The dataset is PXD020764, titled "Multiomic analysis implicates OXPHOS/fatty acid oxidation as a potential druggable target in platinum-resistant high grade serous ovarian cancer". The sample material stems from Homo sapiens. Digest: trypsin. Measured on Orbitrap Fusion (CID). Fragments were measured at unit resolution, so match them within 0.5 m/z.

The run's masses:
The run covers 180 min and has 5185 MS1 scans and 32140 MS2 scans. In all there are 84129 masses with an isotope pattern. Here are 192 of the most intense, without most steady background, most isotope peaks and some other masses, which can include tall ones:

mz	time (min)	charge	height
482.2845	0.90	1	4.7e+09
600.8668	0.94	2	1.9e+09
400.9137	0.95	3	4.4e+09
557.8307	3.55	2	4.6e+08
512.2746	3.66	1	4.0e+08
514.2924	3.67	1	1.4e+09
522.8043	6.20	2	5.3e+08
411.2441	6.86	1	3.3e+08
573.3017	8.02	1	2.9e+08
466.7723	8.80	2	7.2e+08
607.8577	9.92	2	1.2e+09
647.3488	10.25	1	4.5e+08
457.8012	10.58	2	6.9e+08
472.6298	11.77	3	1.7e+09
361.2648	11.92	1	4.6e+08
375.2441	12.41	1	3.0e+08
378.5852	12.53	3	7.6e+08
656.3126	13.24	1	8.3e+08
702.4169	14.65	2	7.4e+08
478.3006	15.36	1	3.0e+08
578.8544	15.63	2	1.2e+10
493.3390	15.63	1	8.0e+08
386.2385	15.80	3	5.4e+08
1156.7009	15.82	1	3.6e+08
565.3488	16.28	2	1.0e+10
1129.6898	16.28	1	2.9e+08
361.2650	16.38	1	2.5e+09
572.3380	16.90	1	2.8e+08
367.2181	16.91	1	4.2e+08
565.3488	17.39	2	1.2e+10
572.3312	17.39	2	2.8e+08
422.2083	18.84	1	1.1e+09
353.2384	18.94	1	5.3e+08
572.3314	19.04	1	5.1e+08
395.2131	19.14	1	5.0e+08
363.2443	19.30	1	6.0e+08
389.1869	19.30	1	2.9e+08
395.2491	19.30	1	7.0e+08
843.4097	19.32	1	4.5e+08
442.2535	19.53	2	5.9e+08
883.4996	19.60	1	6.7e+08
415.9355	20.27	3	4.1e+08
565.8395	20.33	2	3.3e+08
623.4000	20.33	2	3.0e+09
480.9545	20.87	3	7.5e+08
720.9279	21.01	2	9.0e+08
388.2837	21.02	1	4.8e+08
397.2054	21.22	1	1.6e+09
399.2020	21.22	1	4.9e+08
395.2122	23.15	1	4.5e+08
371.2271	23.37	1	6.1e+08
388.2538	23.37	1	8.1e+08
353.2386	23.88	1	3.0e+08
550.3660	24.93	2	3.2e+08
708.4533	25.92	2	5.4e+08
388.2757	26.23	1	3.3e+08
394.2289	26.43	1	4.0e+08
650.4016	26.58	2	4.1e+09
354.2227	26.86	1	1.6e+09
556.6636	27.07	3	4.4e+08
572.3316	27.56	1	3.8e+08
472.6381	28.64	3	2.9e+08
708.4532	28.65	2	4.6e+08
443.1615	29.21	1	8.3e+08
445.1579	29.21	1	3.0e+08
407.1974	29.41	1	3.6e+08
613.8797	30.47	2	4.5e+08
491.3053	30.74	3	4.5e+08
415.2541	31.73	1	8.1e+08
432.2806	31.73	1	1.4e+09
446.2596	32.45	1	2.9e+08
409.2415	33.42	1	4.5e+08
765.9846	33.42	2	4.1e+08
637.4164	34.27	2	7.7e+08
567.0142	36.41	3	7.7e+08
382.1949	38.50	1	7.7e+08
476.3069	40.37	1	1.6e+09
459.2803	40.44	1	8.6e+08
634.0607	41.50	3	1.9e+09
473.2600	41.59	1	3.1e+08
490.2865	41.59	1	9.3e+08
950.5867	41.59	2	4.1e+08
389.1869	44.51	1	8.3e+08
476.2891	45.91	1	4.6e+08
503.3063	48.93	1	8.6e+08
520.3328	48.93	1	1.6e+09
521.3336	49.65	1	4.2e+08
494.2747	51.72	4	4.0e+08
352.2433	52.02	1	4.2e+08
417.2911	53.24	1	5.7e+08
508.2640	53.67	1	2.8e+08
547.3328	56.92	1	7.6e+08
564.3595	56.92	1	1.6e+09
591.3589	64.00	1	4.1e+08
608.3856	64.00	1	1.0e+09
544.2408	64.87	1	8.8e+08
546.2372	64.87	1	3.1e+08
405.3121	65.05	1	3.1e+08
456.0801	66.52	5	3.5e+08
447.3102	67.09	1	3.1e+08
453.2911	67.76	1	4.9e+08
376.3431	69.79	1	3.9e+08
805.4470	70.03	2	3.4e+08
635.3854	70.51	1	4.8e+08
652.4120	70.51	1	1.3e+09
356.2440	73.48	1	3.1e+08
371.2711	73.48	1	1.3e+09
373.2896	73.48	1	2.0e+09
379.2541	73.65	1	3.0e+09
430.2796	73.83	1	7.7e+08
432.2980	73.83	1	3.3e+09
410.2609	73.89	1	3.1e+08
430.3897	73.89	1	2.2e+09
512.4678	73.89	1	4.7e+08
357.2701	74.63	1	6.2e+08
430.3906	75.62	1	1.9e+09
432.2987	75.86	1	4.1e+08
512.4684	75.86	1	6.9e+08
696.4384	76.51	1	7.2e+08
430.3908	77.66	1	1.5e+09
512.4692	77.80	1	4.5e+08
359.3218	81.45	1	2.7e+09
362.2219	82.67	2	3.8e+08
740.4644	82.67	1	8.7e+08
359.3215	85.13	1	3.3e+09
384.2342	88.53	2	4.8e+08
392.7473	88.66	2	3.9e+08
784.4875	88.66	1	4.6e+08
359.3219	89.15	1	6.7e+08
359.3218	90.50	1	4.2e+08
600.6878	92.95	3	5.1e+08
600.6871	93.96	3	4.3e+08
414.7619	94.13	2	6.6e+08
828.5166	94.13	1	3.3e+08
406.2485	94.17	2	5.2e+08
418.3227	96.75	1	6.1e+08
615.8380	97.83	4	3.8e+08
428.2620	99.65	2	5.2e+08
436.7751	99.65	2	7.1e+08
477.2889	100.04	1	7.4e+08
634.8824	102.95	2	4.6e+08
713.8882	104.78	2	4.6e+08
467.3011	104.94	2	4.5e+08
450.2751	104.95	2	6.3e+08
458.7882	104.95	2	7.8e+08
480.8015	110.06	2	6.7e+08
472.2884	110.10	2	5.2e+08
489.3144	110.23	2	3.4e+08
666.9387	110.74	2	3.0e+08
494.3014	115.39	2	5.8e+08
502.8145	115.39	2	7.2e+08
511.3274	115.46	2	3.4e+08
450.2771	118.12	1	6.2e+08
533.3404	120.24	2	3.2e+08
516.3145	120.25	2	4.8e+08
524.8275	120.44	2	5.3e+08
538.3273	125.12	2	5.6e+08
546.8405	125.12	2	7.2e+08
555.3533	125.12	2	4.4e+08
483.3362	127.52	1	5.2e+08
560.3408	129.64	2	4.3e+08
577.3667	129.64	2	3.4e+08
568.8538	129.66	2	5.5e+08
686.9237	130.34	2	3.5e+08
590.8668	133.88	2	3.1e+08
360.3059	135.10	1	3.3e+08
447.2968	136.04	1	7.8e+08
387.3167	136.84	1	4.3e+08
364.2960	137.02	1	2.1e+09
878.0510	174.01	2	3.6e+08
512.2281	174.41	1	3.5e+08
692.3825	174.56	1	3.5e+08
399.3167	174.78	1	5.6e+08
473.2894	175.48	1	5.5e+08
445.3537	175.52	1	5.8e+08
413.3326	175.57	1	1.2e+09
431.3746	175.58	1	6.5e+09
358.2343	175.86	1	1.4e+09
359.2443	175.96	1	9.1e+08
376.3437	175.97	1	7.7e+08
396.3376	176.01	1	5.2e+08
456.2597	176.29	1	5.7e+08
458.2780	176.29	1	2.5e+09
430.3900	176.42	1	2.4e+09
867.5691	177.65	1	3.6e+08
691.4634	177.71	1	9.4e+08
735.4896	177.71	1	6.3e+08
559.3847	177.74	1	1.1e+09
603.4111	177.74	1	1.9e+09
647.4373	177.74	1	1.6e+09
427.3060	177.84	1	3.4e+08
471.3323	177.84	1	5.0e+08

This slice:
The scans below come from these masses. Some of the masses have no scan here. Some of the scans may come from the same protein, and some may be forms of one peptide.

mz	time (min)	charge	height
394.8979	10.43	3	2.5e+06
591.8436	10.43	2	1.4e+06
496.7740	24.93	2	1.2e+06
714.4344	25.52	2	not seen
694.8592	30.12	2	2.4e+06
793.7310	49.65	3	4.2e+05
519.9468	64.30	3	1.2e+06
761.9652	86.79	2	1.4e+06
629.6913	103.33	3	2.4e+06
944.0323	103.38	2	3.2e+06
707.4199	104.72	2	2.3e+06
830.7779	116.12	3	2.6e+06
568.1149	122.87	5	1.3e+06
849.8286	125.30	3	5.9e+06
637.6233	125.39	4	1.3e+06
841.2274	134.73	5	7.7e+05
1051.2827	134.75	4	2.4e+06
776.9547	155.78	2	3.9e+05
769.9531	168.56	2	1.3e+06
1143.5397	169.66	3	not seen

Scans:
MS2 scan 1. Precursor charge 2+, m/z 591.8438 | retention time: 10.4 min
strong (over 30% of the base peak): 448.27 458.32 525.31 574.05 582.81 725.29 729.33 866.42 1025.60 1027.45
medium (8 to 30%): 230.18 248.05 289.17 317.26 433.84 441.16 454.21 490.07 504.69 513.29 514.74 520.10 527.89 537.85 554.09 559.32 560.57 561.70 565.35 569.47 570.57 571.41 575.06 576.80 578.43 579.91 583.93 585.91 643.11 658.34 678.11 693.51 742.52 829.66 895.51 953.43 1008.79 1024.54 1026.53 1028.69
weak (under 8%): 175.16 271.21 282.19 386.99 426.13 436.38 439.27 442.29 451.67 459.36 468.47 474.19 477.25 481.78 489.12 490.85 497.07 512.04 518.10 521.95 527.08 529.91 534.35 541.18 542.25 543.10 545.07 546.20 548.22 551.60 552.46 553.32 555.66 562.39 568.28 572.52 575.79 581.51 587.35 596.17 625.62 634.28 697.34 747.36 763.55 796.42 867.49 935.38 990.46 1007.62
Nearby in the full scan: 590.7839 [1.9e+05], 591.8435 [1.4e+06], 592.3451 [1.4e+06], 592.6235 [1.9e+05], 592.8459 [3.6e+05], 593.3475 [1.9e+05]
Likeliest peptide: [+229.1629]-SHAAEK[+42.0106]LR
Reliability: high
Could also be: none
Fragment ions: 175.16 y1, 458.32 y3, 587.35 y4, 658.34 y5, 729.33 y6, 866.42 y7, 433.84 y7²⁺, 317.26 b1, 454.21 b2, 525.31 b3, 725.29 b5, 895.51 b6, 448.27 b6²⁺, 271.21 y2-NH3, 990.46 b7-H2O, 289.17 a1, 426.13 a2, 568.28 a4, 697.34 a5, 582.81 parent-H2O²⁺, 459.36 y3 iso1

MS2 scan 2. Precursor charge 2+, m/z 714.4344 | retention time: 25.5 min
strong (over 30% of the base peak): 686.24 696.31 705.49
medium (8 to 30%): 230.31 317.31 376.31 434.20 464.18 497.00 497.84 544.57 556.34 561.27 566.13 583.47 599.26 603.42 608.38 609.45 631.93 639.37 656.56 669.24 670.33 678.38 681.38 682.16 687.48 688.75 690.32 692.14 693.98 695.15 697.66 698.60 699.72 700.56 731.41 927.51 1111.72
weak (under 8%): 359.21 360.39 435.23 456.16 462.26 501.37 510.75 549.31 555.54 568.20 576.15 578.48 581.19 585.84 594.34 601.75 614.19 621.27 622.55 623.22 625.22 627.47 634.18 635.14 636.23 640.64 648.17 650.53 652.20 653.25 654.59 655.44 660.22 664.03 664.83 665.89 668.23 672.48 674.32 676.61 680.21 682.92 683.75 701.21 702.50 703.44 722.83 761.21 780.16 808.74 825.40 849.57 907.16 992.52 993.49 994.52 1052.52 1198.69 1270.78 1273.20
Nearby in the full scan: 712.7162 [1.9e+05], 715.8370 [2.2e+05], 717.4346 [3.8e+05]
Likeliest peptide: [+229.1629]-SPSPVQGK[+42.0106]K[+229.1629]
Reliability: fairly high
Could also be: none
Fragment ions: 376.31 y1, 603.42 y3, 731.41 y4, 927.51 y6, 1111.72 y8, 556.34 y8²⁺, 317.31 b1, 501.37 b3, 697.66 b5, 825.40 b6, 1052.52 b8, 359.21 y1-NH3, 705.49 parent-H2O²⁺, 698.60 b5 iso1

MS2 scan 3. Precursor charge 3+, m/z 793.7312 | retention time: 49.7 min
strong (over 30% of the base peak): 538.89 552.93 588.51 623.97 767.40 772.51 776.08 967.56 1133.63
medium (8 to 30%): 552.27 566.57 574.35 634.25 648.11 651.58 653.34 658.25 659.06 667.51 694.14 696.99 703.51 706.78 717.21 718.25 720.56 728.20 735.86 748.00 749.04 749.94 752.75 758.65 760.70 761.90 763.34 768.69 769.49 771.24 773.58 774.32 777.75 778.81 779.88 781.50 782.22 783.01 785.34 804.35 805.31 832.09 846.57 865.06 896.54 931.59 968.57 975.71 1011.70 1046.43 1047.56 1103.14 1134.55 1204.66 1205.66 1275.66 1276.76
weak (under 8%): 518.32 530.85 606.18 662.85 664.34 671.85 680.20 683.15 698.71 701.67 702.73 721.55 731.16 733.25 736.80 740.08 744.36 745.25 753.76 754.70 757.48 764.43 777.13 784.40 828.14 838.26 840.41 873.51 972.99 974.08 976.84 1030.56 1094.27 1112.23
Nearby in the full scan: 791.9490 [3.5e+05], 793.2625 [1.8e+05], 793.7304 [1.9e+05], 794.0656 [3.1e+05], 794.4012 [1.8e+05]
Likeliest peptide: [+229.1629]-QFEK[+42.0106]YHAASAEEQATIER
Reliability: high
Could also be: none
Fragment ions: 518.32 y4, 846.57 y7, 975.71 y8, 1046.43 y9, 1133.63 y10, 1204.66 y11, 1275.66 y12, 873.51 y15²⁺, 1011.70 y17²⁺, 634.25 b3, 804.35 b4, 967.56 b5, 552.93 b6²⁺, 588.51 b7²⁺, 623.97 b8²⁺, 667.51 b9²⁺, 767.40 b11²⁺, 832.09 b12²⁺, 931.59 b14²⁺, 1103.14 b17²⁺, 805.31 b4 iso1, 968.57 b5 iso1, 976.84 y8 iso1, 1047.56 y9 iso1, 1134.55 y10 iso1, 1205.66 y11 iso1, 1276.76 y12 iso1

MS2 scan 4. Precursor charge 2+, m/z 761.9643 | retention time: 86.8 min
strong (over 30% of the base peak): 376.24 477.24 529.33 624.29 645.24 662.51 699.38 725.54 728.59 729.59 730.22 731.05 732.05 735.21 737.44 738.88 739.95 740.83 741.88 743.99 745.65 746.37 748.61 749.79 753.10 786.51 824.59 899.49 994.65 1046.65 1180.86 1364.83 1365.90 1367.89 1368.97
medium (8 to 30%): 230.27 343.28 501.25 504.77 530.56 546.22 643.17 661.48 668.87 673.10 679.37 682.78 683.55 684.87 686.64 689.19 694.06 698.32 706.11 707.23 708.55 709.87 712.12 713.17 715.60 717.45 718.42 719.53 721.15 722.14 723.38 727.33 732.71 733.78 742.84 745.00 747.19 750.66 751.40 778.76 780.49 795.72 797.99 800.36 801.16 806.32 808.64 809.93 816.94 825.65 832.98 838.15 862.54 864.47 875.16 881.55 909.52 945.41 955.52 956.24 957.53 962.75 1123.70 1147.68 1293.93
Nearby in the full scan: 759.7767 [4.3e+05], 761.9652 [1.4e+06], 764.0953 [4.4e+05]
Likeliest peptide: [+229.1629]-IGEK[+42.0106]SLFTK[+229.1629]
Reliability: high
Could also be: none
Fragment ions: 376.24 y1, 477.24 y2, 624.29 y3, 737.44 y4, 824.59 y5, 994.65 y6, 1123.70 y7, 1180.86 y8, 343.28 b1, 529.33 b3, 699.38 b4, 786.51 b5, 899.49 b6, 1046.65 b7, 1147.68 b8, 881.55 b6-H2O, 501.25 a3, 753.10 parent-H2O²⁺, 825.65 y5 iso1

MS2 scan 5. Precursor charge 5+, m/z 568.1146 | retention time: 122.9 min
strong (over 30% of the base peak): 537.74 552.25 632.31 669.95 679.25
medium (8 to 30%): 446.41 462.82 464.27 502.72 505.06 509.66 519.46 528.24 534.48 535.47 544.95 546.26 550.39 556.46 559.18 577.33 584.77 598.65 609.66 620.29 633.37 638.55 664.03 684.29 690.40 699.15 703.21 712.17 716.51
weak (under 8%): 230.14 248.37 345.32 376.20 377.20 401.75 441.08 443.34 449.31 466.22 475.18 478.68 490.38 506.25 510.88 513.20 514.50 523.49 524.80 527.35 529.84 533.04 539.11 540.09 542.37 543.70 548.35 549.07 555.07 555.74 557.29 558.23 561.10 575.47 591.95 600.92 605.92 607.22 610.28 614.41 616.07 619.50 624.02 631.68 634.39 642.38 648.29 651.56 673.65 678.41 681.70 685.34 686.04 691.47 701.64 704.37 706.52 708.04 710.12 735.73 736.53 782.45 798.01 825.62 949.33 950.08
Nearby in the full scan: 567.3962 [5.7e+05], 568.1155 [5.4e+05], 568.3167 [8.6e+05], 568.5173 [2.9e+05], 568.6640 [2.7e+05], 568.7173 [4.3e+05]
Likeliest peptide: [+229.1629]-YALLPHLYTLFHQAHVAGETVAR
Reliability: high
Could also be: none
Fragment ions: 632.31 y6, 684.29 y18³⁺, 716.51 y19³⁺, 464.27 b2, 577.33 b3, 690.40 b4, 462.82 b6²⁺, 519.46 b7²⁺, 609.66 b13³⁺, 679.25 b15³⁺, 638.55 y12²⁺ or y17³⁺, 712.17 y13²⁺ or b16³⁺, 633.37 y6 iso1, 691.47 b4 iso1

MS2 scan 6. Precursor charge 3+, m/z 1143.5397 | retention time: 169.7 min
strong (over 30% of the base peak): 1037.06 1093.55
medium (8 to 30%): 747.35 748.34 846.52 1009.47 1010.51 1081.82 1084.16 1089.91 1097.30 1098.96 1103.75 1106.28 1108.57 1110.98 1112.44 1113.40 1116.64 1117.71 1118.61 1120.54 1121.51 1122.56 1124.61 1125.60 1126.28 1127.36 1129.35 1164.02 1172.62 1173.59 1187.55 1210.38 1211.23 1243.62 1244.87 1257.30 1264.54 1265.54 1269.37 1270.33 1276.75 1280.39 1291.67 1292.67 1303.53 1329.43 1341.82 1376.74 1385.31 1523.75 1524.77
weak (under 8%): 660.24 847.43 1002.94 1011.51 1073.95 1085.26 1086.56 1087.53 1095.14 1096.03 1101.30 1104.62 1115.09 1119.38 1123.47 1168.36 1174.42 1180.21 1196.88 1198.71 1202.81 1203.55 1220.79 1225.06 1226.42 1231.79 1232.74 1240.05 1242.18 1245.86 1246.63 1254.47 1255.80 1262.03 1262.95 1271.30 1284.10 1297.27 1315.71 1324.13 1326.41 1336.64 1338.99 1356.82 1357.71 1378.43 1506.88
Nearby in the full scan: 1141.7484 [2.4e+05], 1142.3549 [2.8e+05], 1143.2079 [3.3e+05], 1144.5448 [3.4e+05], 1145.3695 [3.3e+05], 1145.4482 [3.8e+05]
Likeliest peptide: unidentified

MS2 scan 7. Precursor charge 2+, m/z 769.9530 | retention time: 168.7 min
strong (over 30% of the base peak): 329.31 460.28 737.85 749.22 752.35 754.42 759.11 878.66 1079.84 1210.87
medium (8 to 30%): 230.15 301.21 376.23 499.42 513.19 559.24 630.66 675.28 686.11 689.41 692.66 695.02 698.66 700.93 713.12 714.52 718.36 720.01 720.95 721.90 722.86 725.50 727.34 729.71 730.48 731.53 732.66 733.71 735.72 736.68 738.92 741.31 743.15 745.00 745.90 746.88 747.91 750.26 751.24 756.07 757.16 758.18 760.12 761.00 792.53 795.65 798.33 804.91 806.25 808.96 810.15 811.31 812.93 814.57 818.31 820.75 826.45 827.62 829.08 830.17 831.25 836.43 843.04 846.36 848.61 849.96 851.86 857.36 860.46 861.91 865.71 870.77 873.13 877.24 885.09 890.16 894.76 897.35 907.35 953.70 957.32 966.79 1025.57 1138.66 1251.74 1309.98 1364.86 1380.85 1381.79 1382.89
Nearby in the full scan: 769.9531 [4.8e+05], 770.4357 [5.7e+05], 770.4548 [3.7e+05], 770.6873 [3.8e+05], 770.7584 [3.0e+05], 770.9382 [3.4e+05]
Likeliest peptide: [+229.1629]-VMPSSFFLLLR
Reliability: high
Could also be: none
Fragment ions: 1079.84 y9, 1210.87 y10, 329.31 b1, 460.28 b2, 731.53 b5, 878.66 b6, 1364.86 b10, 732.66 b5 iso1

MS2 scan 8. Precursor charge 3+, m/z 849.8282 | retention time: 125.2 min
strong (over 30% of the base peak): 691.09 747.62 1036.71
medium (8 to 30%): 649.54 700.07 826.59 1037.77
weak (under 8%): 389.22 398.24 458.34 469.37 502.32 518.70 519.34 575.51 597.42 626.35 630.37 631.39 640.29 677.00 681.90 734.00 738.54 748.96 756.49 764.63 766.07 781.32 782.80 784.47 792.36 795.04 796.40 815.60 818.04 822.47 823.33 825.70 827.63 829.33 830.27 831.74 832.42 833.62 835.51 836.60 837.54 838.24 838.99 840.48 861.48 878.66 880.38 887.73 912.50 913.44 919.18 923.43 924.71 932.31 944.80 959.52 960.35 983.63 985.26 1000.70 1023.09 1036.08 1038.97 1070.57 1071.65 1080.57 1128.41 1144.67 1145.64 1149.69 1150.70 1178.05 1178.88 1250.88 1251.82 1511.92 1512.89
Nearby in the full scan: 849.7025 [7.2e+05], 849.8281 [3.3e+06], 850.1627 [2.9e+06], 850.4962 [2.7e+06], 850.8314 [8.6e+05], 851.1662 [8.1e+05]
Likeliest peptide: [+229.1629]-EVPASAQASGK[+42.0106]TLPIPVQITLR
Reliability: high
Could also be: none
Fragment ions: 389.22 y3, 630.37 y5, 826.59 y7, 1036.71 y9, 1149.69 y10, 575.51 y10²⁺, 1250.88 y11, 458.34 b2, 626.35 b4, 784.47 b6, 912.50 b7, 983.63 b8, 1070.57 b9, 649.54 b11²⁺, 700.07 b12²⁺, 1511.92 b13, 691.09 b12-H2O²⁺, 747.62 b13-H2O²⁺, 631.39 y5 iso1, 827.63 y7 iso1, 913.44 b7 iso1, 1037.77 y9 iso1, 1071.65 b9 iso1, 1251.82 y11 iso1, 1512.89 b13 iso1

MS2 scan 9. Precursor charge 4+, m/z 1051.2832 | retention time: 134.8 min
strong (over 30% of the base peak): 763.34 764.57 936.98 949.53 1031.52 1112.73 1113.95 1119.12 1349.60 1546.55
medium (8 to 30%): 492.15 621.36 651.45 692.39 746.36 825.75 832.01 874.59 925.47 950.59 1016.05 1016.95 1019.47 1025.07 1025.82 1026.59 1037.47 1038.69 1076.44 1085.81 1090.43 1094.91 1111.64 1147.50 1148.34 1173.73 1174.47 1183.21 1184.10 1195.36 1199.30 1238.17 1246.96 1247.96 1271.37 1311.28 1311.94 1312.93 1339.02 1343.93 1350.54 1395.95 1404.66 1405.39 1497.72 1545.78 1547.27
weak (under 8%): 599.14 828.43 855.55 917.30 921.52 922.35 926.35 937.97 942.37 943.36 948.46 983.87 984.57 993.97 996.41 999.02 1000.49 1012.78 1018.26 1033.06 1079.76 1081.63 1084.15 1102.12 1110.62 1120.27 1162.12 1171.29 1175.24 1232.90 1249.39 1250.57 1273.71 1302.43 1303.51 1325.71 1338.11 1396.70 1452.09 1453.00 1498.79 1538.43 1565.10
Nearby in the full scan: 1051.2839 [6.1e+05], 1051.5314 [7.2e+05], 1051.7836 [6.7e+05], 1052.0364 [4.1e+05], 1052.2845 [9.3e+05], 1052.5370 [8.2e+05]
Likeliest peptide: [+229.1629]-YVEAAWYPWWEQQGFFK[+229.1629]PEYGRPNVSAANPR
Reliability: high
Could also be: none
Fragment ions: 828.43 y8, 925.47 y9, 1081.63 y10, 651.45 y12²⁺, 764.57 y14²⁺, 1016.95 y16²⁺, 1090.43 y17²⁺, 1246.96 y20²⁺, 874.59 y21³⁺, 1404.66 y22²⁺, 1497.72 y23²⁺, 1545.78 y24²⁺, 1147.50 y26³⁺, 492.15 b2, 621.36 b3, 692.39 b4, 763.34 b5, 949.53 b6, 1112.73 b7, 1311.28 y21²⁺ or b29³⁺, 926.35 y9 iso1, 950.59 b6 iso1

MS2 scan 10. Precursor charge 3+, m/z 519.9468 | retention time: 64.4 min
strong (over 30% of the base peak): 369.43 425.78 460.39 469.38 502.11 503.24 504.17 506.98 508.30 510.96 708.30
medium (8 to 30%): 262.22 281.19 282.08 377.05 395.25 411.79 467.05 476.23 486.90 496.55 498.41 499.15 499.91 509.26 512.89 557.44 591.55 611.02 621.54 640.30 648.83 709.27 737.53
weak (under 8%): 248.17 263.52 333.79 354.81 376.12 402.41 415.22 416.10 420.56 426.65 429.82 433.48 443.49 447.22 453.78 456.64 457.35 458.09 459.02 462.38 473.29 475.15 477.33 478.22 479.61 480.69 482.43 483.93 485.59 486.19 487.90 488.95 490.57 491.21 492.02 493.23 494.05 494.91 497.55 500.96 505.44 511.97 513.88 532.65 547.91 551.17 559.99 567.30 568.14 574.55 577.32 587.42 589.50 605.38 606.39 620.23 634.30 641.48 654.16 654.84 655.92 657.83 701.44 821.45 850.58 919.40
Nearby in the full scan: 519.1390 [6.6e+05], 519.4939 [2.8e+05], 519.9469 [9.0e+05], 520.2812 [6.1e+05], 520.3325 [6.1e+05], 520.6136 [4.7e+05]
Likeliest peptide: [+229.1629]-HGLEAISIMDSR
Reliability: high
Could also be: none
Fragment ions: 262.22 y2, 377.05 y3, 508.30 y4, 621.54 y5, 708.30 y6, 821.45 y7, 737.53 b5, 369.43 b5²⁺, 850.58 b6, 425.78 b6²⁺, 469.38 b7²⁺, 591.55 b9²⁺, 648.83 b10²⁺, 460.39 b7-H2O²⁺, 509.26 y4 iso1, 709.27 y6 iso1

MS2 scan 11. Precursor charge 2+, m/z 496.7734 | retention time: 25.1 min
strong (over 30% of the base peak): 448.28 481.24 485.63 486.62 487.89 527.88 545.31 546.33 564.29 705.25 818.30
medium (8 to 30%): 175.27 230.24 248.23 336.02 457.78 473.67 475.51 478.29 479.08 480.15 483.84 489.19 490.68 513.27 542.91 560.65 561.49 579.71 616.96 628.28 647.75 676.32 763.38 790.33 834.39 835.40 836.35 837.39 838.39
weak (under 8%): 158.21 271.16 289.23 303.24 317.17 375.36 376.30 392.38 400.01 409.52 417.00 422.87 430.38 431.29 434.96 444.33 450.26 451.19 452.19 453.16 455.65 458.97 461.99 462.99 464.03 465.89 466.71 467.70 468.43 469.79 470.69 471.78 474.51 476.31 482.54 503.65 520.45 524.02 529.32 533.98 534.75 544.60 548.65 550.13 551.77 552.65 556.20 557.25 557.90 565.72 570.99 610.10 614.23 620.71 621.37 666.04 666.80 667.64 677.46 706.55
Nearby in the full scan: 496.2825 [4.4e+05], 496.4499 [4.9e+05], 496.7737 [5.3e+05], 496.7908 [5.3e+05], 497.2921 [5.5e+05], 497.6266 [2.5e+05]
Likeliest peptide: unknown

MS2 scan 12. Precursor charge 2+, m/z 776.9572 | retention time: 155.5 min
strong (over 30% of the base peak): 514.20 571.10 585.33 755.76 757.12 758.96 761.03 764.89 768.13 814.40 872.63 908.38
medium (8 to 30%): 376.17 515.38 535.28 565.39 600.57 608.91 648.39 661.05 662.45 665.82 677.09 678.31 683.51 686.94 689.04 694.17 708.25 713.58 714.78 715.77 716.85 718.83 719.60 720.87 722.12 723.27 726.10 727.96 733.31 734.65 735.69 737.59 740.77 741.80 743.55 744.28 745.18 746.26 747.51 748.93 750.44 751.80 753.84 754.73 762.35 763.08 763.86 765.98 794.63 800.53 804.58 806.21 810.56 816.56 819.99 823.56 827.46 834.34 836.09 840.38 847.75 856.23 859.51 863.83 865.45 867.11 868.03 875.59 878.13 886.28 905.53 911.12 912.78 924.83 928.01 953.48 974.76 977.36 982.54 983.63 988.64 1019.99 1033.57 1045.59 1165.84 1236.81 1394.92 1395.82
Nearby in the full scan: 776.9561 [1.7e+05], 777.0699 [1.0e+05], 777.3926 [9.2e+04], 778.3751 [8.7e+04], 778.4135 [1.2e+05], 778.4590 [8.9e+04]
Likeliest peptide: [+229.1629]-SAFLNLIGFVSR
Reliability: medium
Could also be: none
Fragment ions: 565.39 y5, 905.53 y8, 1165.84 y10, 1236.81 y11, 535.28 b3, 648.39 b4, 762.35 b5, 875.59 b6, 988.64 b7, 1045.59 b8, 744.28 b5-H2O, 768.13 parent-H2O²⁺

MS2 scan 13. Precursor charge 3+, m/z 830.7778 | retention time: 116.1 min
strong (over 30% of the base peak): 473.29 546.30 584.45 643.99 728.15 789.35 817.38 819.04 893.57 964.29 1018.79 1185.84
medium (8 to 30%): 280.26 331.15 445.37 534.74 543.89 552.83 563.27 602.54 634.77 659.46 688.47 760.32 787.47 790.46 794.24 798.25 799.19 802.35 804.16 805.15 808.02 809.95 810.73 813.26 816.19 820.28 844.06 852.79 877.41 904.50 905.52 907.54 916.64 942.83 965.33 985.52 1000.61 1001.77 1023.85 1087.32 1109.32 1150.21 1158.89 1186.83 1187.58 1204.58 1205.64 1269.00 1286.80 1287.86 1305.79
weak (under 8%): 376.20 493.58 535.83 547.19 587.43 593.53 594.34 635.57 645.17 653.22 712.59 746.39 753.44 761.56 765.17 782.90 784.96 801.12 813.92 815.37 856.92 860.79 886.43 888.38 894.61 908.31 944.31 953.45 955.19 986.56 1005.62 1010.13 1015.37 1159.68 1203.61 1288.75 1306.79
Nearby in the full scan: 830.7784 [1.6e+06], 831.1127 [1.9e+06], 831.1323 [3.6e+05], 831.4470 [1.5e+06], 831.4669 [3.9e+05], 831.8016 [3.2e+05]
Likeliest peptide: [+229.1629]-GYLPEPVTVTWNSGTLTNGVR
Reliability: high
Could also be: none
Fragment ions: 331.15 y3, 445.37 y4, 546.30 y5, 659.46 y6, 760.32 y7, 817.38 y8, 904.50 y9, 1018.79 y10, 1204.58 y11, 1305.79 y12, 653.22 y12²⁺, 753.44 y14²⁺, 563.27 b3, 789.35 b5, 985.52 b7, 1185.84 b9, 1286.80 b10, 643.99 b10²⁺, 1023.85 b17²⁺, 1109.32 b19²⁺, 1158.89 b20²⁺, 728.15 b11-H2O²⁺, 784.96 b12-H2O²⁺, 794.24 b12²⁺ or y15-H2O²⁺, 964.29 y18²⁺ or b16-H2O²⁺, 547.19 y5 iso1, 790.46 b5 iso1, 905.52 y9 iso1, 986.56 b7 iso1, 1186.83 b9 iso1, 1205.64 y11 iso1, 1306.79 y12 iso1

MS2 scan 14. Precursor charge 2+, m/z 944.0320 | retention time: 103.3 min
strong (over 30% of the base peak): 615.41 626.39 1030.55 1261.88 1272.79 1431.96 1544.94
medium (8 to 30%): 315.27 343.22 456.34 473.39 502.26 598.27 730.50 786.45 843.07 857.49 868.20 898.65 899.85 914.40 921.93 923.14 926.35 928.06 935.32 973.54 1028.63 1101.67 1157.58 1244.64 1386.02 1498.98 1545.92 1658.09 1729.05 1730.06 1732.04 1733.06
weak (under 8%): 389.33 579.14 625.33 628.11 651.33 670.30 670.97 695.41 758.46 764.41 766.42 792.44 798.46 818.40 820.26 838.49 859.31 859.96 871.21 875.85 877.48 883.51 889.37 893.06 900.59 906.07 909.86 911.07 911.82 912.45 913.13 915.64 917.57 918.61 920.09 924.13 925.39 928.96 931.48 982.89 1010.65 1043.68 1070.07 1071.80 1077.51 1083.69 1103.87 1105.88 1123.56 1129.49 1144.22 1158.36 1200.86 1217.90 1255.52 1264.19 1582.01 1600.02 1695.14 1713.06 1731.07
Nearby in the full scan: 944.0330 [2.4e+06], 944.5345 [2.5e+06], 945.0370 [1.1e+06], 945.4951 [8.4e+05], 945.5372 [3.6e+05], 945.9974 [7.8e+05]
Likeliest peptide: [+229.1629]-ILK[+42.0106]C[+57.0215]AGNEDIITLR
Reliability: high
Could also be: none
Fragment ions: 389.33 y3, 502.26 y4, 615.41 y5, 730.50 y6, 973.54 y8, 1030.55 y9, 1101.67 y10, 1261.88 y11, 1431.96 y12, 1544.94 y13, 343.22 b1, 456.34 b2, 626.39 b3, 786.45 b4, 857.49 b5, 914.40 b6, 1028.63 b7, 1157.58 b8, 1272.79 b9, 1498.98 b11, 1600.02 b12, 1713.06 b13, 1083.69 y10-H2O, 1010.65 b7-H2O, 1255.52 b9-NH3, 1582.01 b12-H2O, 315.27 a1, 758.46 a4, 598.27 y5-NH3 or a3, 1244.64 y11-NH3 or a9, 935.32 parent-H2O²⁺, 1545.92 y13 iso1

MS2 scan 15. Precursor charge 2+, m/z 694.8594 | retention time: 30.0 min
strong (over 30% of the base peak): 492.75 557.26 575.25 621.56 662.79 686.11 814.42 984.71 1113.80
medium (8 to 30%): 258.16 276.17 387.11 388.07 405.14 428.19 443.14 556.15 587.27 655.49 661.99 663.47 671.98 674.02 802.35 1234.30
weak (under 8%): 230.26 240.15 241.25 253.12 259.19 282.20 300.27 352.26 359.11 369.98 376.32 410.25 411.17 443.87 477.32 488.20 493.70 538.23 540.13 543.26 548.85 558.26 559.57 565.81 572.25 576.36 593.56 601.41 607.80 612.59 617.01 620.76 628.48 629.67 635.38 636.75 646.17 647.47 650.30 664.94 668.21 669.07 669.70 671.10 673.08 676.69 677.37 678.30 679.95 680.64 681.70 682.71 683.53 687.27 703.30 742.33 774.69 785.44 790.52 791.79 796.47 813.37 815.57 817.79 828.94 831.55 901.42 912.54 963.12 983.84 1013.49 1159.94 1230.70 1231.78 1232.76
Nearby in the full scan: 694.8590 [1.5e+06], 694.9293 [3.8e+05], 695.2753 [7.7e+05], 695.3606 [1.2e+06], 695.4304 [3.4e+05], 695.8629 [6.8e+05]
Likeliest peptide: [+229.1629]-EEVVQK[+42.0106]EQE
Reliability: high
Could also be: none
Fragment ions: 276.17 y2, 405.14 y3, 575.25 y4, 703.30 y5, 802.35 y6, 901.42 y7, 359.11 b1, 488.20 b2, 587.27 b3, 814.42 b5, 984.71 b6, 492.75 b6²⁺, 621.56 b8²⁺, 258.16 y2-H2O, 387.11 y3-H2O, 785.44 y6-NH3, 1013.49 y8-NH3, 796.47 b5-H2O, 557.26 b7²⁺ or y4-H2O, 686.11 parent-H2O²⁺, 576.36 y4 iso1, 815.57 b5 iso1

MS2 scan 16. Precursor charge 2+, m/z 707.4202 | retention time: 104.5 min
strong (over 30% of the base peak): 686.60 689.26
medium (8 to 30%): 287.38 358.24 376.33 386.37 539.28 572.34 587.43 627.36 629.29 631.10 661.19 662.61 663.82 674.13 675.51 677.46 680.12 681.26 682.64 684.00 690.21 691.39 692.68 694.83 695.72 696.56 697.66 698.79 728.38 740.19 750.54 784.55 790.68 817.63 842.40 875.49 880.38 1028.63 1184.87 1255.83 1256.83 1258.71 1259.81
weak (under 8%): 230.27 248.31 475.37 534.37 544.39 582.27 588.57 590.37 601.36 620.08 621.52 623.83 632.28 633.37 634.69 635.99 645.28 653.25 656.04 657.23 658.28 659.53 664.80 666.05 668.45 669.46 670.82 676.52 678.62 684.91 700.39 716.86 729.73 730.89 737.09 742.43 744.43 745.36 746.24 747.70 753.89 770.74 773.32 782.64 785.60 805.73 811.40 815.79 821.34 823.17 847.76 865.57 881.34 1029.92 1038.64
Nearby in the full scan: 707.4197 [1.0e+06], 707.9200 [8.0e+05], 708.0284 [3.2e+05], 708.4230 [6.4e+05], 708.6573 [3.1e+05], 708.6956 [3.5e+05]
Likeliest peptide: [+229.1629]-GVWGVFYK[+229.1629]
Reliability: high
Could also be: none
Fragment ions: 376.33 y1, 539.28 y2, 686.60 y3, 842.40 y5, 1028.63 y6, 287.38 b1, 386.37 b2, 572.34 b3, 629.29 b4, 728.38 b5, 875.49 b6, 1038.64 b7, 668.45 y3-H2O, 544.39 a3, 358.24 a2 or y1-H2O

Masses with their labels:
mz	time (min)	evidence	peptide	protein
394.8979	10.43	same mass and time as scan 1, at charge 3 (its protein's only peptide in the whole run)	[+229.1629]-SHAAEK[+42.0106]LR	NBN (rests on one peptide)
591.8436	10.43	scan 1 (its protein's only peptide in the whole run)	[+229.1629]-SHAAEK[+42.0106]LR	NBN (rests on one peptide)
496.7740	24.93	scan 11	unknown	-
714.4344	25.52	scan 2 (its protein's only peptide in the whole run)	[+229.1629]-SPSPVQGK[+42.0106]K[+229.1629]	ZFP91 (rests on one peptide)
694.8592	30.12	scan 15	[+229.1629]-EEVVQK[+42.0106]EQE	EIF4H
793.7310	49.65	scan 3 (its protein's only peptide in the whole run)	[+229.1629]-QFEK[+42.0106]YHAASAEEQATIER	MRPS7 (rests on one peptide)
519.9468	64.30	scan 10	[+229.1629]-HGLEAISIMDSR	VARS1
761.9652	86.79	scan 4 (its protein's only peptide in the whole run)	[+229.1629]-IGEK[+42.0106]SLFTK[+229.1629]	HMBS (rests on one peptide)
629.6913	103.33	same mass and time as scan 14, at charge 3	[+229.1629]-ILK[+42.0106]C[+57.0215]AGNEDIITLR	PCNA
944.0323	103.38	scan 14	[+229.1629]-ILK[+42.0106]C[+57.0215]AGNEDIITLR	PCNA
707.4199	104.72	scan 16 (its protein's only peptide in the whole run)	[+229.1629]-GVWGVFYK[+229.1629]	TMEM167B (rests on one peptide)
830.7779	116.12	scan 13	[+229.1629]-GYLPEPVTVTWNSGTLTNGVR	-
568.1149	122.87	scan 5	[+229.1629]-YALLPHLYTLFHQAHVAGETVAR	GAA
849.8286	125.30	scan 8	[+229.1629]-EVPASAQASGK[+42.0106]TLPIPVQITLR	KAT5
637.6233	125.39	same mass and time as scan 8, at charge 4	[+229.1629]-EVPASAQASGK[+42.0106]TLPIPVQITLR	KAT5
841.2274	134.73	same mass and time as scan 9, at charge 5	[+229.1629]-YVEAAWYPWWEQQGFFK[+229.1629]PEYGRPNVSAANPR	VARS1
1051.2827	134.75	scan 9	[+229.1629]-YVEAAWYPWWEQQGFFK[+229.1629]PEYGRPNVSAANPR	VARS1
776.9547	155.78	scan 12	[+229.1629]-SAFLNLIGFVSR (uncertain)	BLVRA, if the peptide is right
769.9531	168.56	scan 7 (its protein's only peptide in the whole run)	[+229.1629]-VMPSSFFLLLR	TIPRL (rests on one peptide)
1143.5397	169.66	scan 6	unknown	-

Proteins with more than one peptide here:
- Scans 9 and 10: 2 peptides of Valine--tRNA ligase (VARS1, P26640). These scans cover residues 304-334 and 607-618 of its 1264 residues.